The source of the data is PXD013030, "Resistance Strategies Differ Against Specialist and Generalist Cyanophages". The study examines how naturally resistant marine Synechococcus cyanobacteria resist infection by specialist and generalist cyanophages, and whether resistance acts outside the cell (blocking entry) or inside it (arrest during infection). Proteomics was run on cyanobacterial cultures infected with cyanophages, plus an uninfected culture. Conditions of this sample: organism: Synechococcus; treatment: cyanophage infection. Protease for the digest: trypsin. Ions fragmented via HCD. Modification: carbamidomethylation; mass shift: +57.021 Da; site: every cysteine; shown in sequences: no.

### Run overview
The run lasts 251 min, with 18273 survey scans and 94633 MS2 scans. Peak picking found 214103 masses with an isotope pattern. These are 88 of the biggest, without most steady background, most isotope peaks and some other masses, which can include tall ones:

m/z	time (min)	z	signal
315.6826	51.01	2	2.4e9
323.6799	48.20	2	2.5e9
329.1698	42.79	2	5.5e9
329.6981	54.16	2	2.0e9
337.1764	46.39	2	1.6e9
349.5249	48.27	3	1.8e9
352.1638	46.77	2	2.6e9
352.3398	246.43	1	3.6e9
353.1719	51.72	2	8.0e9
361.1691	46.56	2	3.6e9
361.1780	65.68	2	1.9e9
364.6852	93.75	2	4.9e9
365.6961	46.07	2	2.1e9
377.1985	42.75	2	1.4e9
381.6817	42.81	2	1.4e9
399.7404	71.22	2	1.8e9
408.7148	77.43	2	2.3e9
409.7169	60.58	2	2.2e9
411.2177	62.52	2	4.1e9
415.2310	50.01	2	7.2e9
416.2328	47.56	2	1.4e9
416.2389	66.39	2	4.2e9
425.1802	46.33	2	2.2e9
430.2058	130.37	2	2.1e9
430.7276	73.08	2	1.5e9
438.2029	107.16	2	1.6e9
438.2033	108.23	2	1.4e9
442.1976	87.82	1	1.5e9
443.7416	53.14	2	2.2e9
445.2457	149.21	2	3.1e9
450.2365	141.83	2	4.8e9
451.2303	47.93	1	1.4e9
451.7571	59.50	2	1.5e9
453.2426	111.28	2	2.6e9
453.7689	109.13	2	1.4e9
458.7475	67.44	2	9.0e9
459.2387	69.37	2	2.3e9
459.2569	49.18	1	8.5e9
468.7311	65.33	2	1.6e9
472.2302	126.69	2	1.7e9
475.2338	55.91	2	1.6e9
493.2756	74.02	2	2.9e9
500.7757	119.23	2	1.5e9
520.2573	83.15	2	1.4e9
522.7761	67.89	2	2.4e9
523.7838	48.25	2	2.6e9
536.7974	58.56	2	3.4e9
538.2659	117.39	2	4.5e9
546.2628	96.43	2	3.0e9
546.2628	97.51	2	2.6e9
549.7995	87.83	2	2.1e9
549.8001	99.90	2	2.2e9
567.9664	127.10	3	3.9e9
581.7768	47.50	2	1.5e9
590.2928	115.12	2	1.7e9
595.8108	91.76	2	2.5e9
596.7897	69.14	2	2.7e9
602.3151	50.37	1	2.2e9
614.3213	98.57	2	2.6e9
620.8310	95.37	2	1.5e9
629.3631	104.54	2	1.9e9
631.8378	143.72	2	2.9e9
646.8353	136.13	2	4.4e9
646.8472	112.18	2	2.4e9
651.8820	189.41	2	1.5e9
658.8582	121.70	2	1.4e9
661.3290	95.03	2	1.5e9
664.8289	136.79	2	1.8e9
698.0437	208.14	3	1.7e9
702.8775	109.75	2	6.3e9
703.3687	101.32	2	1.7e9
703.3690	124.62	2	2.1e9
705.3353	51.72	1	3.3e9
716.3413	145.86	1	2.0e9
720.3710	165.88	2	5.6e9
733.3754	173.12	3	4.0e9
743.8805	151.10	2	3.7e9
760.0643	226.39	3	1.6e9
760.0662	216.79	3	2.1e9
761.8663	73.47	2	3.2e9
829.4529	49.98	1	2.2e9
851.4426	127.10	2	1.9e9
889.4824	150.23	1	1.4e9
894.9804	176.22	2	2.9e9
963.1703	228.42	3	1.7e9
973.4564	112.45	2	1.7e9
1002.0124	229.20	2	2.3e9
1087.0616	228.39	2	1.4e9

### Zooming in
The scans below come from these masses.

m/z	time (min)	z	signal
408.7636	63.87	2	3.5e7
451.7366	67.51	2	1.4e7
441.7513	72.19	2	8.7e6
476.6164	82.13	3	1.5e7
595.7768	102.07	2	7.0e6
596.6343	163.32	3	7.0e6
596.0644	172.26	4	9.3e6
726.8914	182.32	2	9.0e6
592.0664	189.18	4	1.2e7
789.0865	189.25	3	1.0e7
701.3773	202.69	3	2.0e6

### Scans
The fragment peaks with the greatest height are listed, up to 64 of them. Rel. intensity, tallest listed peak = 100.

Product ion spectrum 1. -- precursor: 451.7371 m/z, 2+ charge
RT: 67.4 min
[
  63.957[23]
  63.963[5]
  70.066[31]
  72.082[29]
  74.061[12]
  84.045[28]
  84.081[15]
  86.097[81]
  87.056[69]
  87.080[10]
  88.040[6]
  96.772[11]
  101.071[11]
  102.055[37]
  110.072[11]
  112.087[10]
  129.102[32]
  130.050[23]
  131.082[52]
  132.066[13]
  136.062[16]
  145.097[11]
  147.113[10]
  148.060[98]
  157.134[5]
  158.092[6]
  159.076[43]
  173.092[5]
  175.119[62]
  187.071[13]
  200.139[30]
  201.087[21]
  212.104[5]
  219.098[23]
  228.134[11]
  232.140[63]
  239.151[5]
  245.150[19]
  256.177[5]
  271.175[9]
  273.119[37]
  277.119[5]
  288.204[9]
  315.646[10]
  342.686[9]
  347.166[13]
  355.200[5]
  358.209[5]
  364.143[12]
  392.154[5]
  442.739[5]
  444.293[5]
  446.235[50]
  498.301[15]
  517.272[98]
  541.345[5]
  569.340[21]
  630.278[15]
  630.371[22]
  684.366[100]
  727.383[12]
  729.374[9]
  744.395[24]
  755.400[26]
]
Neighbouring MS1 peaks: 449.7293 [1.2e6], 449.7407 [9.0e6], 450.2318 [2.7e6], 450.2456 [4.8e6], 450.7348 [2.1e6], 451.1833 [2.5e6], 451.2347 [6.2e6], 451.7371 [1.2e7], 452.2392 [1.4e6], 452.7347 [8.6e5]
Annotation:
ion	m/z
V immonium	72.082
E-18 immonium	84.045
L/I immonium	86.097
D immonium	88.040
E immonium	102.055
R-17 immonium	112.087
y1-18	130.050
y1	148.060
y2-18	201.087
y2	219.098
b2-17	239.151
b2	256.177
b6(2+)	342.686
b4	498.301
a5	541.345
b5	569.340
b6	684.366
b7	755.400
Top hit: VRELADAE (high)

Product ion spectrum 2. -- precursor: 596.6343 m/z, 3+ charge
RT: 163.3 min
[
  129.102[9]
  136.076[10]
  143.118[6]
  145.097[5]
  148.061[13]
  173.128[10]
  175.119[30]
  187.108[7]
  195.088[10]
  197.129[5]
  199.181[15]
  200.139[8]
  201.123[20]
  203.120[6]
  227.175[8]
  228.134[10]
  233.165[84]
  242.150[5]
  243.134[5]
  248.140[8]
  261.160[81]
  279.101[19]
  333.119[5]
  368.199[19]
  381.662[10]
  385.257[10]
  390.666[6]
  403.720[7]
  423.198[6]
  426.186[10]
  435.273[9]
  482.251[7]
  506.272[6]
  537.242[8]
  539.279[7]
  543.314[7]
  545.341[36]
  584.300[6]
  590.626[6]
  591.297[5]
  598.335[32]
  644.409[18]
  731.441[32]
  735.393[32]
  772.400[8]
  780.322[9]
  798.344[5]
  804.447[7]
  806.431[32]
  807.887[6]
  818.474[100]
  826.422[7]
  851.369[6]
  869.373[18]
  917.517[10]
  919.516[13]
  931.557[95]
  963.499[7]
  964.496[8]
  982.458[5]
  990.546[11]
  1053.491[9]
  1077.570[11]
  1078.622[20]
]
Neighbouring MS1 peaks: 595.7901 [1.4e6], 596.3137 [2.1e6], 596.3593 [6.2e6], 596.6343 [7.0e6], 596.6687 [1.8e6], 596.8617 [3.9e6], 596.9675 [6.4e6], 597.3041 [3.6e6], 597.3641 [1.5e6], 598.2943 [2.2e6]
Annotation:
ion	m/z
Y immonium	136.076
y1	175.119
b2	195.088
y5(2+)	368.199
b8-18(2+)	390.666
y6(2+)	403.720
b4	423.198
b9-18(2+)	426.186
y3	435.273
b5	537.242
precursor-18(3+)	590.626
y4	598.335
y5	735.393
b8-18	780.322
b8	798.344
y6	806.431
b9-18	851.369
b9	869.373
y7	919.516
b10	982.458
y8	990.546
b11	1053.491
y9	1077.570
Top hit: HGDLNSSSALAHYLFR (very high)

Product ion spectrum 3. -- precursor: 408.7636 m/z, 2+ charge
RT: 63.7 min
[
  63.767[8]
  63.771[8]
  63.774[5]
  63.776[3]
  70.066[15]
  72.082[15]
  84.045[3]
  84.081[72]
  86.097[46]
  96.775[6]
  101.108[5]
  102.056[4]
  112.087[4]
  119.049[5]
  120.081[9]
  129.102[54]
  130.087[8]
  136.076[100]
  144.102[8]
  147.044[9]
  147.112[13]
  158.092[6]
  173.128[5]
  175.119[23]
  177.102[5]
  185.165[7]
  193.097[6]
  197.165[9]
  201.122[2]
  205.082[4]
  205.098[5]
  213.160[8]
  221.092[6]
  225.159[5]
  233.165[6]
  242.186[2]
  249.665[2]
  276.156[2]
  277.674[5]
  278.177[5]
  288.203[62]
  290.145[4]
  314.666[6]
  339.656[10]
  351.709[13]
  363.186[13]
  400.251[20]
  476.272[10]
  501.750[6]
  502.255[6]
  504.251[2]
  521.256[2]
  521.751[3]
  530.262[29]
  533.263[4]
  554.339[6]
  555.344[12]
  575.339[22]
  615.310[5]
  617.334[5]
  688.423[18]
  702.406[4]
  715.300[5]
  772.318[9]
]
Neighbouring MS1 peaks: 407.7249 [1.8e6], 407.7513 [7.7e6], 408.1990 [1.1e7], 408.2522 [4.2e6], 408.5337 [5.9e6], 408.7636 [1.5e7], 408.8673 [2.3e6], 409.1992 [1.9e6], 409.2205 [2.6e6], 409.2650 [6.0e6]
Annotation:
ion	m/z
V immonium	72.082
E-18 immonium	84.045
K-17 immonium	84.081
L/I immonium	86.097
a1	101.108
E immonium	102.056
y1-18	129.102
y1-17	130.087
y1	147.112
b2-17	225.159
b2	242.186
y2	276.156
y3	363.186
precursor-17(2+)	400.251
y4	476.272
y5	575.339
y6	688.423
Top hit: KLVLSEK (very high)

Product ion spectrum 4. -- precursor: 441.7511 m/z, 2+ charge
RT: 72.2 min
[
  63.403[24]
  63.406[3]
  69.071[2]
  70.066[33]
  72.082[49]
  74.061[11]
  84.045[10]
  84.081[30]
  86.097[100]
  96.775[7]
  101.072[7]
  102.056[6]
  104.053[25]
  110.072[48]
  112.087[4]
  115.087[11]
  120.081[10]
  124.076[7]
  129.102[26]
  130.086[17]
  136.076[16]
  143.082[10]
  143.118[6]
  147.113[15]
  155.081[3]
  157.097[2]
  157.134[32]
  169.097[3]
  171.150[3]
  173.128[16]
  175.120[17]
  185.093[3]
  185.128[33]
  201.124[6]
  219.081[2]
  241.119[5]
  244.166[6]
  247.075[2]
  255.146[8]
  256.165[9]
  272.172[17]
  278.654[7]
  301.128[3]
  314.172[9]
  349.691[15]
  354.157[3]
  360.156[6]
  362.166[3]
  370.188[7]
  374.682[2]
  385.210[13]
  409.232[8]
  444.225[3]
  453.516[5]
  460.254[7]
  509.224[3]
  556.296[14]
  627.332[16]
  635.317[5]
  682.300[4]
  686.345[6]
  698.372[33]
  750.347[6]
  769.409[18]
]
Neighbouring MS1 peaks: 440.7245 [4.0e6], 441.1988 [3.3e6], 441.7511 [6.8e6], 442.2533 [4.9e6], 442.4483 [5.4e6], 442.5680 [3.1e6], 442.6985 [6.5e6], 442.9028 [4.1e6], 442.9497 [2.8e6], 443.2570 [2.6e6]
Annotation:
ion	m/z
P immonium	70.066
L/I immonium	86.097
H immonium	110.072
R-17 immonium	112.087
internal AA-28	115.087
F immonium	120.081
internal AA	143.082
a2	157.134
y1	175.120
b2	185.128
y2-17	255.146
b3	256.165
y2	272.172
y4(2+)	278.654
y5(2+)	314.172
y6(2+)	349.691
y7(2+)	385.210
y3	409.232
y4	556.296
y5	627.332
y6	698.372
y7	769.409
Top hit: IAAAFHPR (very high)

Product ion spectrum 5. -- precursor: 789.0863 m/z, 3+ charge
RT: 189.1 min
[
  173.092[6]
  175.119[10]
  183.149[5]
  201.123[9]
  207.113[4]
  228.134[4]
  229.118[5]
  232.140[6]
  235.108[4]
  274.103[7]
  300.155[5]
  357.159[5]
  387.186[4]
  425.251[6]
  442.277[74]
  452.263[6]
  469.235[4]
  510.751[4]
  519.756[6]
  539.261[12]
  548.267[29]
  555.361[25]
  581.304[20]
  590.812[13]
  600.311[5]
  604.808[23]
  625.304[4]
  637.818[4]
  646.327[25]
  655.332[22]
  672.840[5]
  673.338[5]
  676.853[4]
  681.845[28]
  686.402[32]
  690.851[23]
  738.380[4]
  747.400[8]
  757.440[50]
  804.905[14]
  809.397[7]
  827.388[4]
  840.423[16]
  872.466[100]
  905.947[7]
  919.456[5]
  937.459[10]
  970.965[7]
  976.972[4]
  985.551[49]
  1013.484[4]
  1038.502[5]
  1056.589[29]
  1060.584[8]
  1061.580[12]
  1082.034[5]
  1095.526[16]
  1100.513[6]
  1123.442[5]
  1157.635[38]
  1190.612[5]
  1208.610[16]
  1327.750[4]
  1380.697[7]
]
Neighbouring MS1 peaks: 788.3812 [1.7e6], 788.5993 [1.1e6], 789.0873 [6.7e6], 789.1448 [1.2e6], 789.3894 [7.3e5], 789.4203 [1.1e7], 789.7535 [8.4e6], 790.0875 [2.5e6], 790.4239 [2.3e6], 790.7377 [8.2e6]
Annotation:
ion	m/z
internal TA	173.092
y1	175.119
internal ID-28	201.123
internal ID	229.118
y2	232.140
internal AID	300.155
internal PMQ	357.159
y4-17	425.251
y4	442.277
b4	452.263
b8(2+)	469.235
b9-18(2+)	510.751
b9(2+)	519.756
b10-18(2+)	539.261
b10(2+)	548.267
y5	555.361
b5	581.304
b11(2+)	604.808
b12-18(2+)	646.327
b12(2+)	655.332
b13-18(2+)	681.845
y6	686.402
b13(2+)	690.851
b14(2+)	747.400
y7	757.440
b15(2+)	804.905
b7	809.397
b16(2+)	840.423
y8	872.466
b17(2+)	905.947
b8	937.459
y9	985.551
b9	1038.502
y10	1056.589
b10	1095.526
y11	1157.635
b11	1208.610
y13	1327.750
b13	1380.697
Top hit: KSVHEPMQTGITAIDAMIPIGR (very high)

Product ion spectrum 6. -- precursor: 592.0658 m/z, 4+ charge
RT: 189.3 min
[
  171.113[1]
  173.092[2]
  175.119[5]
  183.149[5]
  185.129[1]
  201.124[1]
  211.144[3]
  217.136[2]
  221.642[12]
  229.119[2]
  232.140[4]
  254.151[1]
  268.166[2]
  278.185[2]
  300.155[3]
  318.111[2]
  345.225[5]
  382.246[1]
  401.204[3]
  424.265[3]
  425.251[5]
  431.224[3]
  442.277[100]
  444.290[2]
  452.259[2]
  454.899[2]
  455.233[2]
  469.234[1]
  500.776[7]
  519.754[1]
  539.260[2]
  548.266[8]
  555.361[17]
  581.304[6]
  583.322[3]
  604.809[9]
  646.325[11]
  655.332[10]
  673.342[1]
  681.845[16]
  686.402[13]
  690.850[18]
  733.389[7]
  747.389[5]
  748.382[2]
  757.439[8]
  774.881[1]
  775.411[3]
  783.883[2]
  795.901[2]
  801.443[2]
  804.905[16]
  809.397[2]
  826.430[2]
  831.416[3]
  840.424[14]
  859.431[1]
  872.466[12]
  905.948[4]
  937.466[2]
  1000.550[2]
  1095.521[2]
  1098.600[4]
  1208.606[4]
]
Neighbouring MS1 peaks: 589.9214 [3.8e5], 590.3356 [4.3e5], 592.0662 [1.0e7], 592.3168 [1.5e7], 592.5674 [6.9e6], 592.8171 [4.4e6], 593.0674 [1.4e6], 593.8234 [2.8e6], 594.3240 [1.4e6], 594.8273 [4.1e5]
Same neutral mass as scan 5, in a different charge state and at about the same time. Shared peaks include that scan's b17(2+), y1, y2, y4, y5, y6, y7 and y8.
Annotation:
ion	m/z
internal GI	171.113
internal TA	173.092
y1	175.119
internal IP-28	183.149
internal AI	185.129
internal ID-28	201.124
internal IP	211.144
y4(2+)	221.642
internal ID	229.119
y2	232.140
internal PIG	268.166
y5(2+)	278.185
internal AID	300.155
internal DAM	318.111
y3	345.225
internal TAID	401.204
y4-18	424.265
y4-17	425.251
y4	442.277
b4	452.259
b8(2+)	469.234
b9(2+)	519.754
b10-18(2+)	539.260
b10(2+)	548.266
y5	555.361
b5	581.304
b11(2+)	604.809
b12-18(2+)	646.325
b12(2+)	655.332
b13-18(2+)	681.845
y6	686.402
b13(2+)	690.850
b14(2+)	747.389
y7	757.439
b15-18(2+)	795.901
b15(2+)	804.905
b7	809.397
b16-18(2+)	831.416
b16(2+)	840.424
y8	872.466
b17(2+)	905.948
b10	1095.521
b11	1208.606
Top hit: KSVHEPMQTGITAIDAMIPIGR (very high)

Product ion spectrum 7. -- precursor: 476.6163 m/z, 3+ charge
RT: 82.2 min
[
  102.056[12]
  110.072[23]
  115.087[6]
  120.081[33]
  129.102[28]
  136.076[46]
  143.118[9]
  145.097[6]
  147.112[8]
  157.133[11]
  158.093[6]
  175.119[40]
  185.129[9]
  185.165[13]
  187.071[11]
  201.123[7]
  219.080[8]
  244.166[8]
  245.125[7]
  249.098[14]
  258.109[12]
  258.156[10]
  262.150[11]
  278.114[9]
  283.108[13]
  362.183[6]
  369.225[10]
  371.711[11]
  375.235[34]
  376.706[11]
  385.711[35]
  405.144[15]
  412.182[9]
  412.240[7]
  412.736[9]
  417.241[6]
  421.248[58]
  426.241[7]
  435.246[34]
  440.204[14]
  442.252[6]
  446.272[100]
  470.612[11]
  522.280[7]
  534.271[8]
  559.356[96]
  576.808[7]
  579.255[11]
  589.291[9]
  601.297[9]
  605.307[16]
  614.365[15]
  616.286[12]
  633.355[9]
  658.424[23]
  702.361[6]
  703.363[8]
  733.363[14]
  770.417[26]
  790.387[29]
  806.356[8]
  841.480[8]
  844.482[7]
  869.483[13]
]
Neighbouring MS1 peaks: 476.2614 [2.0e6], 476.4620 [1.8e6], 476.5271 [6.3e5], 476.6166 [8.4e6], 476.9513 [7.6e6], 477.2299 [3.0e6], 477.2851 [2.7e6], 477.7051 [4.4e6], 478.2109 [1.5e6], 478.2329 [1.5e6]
Annotation:
ion	m/z
E immonium	102.056
internal LA-28	157.133
y1-17	158.093
y1	175.119
internal LA	185.129
internal GE	187.071
internal IS	201.123
y2-17	245.125
b2	258.156
y2	262.150
b3-17	369.225
y3	375.235
b7-18(2+)	376.706
b7(2+)	385.711
b8-18(2+)	426.241
b8(2+)	435.246
y4	446.272
precursor-18(3+)	470.612
y5	559.356
y6	658.424
b7	770.417
y8	844.482
b8	869.483
Top hit: TRKPTGEVLAISR (very high)

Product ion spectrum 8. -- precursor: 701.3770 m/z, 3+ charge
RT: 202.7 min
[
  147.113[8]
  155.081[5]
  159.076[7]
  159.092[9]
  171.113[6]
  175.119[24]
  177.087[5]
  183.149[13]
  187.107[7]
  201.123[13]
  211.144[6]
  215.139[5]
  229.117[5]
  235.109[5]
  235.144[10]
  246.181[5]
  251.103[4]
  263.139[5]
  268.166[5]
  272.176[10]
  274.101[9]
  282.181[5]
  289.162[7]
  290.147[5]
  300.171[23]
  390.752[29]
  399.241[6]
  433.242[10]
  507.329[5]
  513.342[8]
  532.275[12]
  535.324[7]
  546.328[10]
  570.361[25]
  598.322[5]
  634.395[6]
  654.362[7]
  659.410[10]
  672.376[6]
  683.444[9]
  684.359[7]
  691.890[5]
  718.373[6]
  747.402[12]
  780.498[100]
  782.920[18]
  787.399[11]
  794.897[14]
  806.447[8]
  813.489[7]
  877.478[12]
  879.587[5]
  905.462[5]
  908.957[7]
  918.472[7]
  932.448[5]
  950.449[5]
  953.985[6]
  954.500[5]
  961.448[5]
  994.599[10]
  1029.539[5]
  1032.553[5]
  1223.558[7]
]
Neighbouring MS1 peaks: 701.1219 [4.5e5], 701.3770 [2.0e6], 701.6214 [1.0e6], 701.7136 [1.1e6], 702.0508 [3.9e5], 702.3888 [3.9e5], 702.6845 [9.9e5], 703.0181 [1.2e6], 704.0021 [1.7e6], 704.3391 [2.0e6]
Annotation:
ion	m/z
y1	147.113
internal GP	155.081
internal SA	159.076
W immonium	159.092
internal LG	171.113
internal PL-28	183.149
internal VS	187.107
internal PL	211.144
y2	246.181
internal YS	251.103
internal PLG	268.166
a2	272.176
b2	300.171
y8(2+)	390.752
b3	399.241
y5	513.342
internal PLGPGI	535.324
y6	570.361
b6-18	654.362
b6	672.376
y7	683.444
y8	780.498
b7	787.399
b8-18	932.448
y10	994.599
b11	1223.558
Top hit: LWVSSVDYSADVPLGPGIVK (very high)

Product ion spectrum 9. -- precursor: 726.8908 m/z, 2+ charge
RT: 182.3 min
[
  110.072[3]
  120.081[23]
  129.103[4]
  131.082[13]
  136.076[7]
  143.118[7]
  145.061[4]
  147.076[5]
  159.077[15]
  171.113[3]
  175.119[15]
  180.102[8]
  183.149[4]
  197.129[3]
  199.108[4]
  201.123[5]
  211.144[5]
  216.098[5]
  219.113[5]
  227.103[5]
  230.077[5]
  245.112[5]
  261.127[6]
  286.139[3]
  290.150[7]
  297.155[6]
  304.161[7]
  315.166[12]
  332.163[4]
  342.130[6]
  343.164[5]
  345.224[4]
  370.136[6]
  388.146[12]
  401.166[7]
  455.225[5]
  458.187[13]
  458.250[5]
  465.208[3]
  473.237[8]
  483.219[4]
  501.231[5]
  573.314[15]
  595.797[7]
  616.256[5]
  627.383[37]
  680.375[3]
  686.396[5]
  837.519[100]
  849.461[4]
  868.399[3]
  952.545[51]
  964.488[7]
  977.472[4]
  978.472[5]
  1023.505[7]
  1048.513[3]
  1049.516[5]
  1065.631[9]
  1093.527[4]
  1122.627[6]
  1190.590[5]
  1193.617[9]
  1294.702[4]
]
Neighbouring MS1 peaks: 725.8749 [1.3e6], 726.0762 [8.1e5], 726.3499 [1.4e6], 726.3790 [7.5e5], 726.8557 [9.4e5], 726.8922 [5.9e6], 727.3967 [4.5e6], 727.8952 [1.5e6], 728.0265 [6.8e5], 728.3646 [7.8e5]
Annotation:
ion	m/z
a2	131.082
internal GI-28	143.118
b2	159.077
internal GI	171.113
y1	175.119
internal PL-28	183.149
internal PL	211.144
b3	216.098
internal GN[Deamidated]G	230.077
internal N[Deamidated]GI	286.139
y2	304.161
internal GN[Deamidated]GI	343.164
b5-18	370.136
b5	388.146
internal N[Deamidated]GID	401.166
a6	473.237
b6-18	483.219
b6	501.231
b7	616.256
y5	627.383
y7	837.519
y8	952.545
y9	1065.631
y12	1294.702
Top hit: SAGN[Deamidated]GIDPLPLIER (very high)

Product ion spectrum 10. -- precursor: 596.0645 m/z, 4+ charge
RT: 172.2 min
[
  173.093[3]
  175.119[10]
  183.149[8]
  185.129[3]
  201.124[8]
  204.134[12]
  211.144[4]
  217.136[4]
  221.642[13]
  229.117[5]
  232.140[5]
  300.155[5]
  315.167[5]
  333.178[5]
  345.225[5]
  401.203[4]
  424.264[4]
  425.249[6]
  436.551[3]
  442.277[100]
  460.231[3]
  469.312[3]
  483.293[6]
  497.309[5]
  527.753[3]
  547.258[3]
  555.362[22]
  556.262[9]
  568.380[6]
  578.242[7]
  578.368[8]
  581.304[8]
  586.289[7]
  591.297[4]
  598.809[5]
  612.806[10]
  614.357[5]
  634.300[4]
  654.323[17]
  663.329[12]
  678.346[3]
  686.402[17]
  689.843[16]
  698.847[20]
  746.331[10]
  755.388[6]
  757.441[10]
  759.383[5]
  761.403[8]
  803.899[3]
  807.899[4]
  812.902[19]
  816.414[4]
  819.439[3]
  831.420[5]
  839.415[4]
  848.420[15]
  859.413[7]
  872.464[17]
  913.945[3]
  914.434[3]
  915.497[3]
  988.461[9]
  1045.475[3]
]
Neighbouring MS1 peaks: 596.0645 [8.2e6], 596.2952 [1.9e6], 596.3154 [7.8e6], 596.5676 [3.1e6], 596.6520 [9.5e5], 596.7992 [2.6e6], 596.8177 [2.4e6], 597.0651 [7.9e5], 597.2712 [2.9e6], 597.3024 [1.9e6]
Against scan 5, the neutral mass is about 15.99 Da heavier. The peaks in common include scan 5's b5, y1, y2, y4, y5, y6, y7 and y8. Shifted by that mass, divided by the ion's charge: that scan's b9(2+) to 527.753, b10(2+) to 556.262, b11(2+) to 612.806, b12(2+) to 663.329, b13(2+) to 698.847.
Annotation:
ion	m/z
internal TA	173.093
y1	175.119
internal IP-28	183.149
internal AI	185.129
internal ID-28	201.124
internal IP	211.144
y4(2+)	221.642
internal ID	229.117
y2	232.140
internal AID	300.155
y3	345.225
internal TAID	401.203
y4-18	424.264
y4-17	425.249
y4	442.277
b9(2+)	527.753
b10-18(2+)	547.258
y5	555.362
b10(2+)	556.262
b5	581.304
b11(2+)	612.806
b12-18(2+)	654.323
b12(2+)	663.329
y6	686.402
b13-18(2+)	689.843
b13(2+)	698.847
b14(2+)	755.388
y7	757.441
b15-18(2+)	803.899
b15(2+)	812.902
b16-18(2+)	839.415
b16(2+)	848.420
y8	872.464
b17(2+)	913.945
Top hit: KSVHEPM[Oxidation]QTGITAIDAMIPIGR (very high)

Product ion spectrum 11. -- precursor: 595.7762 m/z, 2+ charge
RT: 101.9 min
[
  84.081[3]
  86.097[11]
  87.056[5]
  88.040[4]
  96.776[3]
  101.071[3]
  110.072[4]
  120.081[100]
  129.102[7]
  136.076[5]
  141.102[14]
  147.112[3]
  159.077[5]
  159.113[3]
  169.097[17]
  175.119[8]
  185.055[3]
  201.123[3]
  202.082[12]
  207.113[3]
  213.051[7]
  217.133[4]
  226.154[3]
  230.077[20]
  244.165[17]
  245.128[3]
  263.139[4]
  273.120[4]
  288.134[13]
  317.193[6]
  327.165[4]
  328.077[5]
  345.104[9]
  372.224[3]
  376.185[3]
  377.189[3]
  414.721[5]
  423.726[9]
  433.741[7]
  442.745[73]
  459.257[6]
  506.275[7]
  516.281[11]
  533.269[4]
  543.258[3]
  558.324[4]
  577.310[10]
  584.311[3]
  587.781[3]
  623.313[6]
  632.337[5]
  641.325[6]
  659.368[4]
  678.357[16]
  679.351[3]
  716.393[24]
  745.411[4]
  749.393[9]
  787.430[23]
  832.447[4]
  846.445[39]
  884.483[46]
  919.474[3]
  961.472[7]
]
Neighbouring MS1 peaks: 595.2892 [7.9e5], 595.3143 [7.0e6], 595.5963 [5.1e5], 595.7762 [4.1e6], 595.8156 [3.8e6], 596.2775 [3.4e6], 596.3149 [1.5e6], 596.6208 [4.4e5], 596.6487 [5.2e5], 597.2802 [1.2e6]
Annotation:
ion	m/z
a1	87.056
D immonium	88.040
F immonium	120.081
a2	202.082
b2-17	213.051
b2	230.077
y2-18	245.128
y2	263.139
b3-17	328.077
b3	345.104
y8-18(2+)	414.721
y8(2+)	423.726
y4	506.275
y5	577.310
internal PATASR	584.311
y6	678.357
y7	749.393
y8	846.445
y9	961.472
Top hit: NDDPATASRPF (very high)

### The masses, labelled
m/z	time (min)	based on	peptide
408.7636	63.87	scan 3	KLVLSEK
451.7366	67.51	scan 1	VRELADAE
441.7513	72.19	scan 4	IAAAFHPR
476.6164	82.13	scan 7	TRKPTGEVLAISR
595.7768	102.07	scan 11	NDDPATASRPF
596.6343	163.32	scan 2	HGDLNSSSALAHYLFR
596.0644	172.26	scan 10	KSVHEPM[Oxidation]QTGITAIDAMIPIGR
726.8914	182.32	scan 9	SAGN[Deamidated]GIDPLPLIER
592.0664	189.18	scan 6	KSVHEPMQTGITAIDAMIPIGR
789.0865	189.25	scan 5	KSVHEPMQTGITAIDAMIPIGR
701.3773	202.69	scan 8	LWVSSVDYSADVPLGPGIVK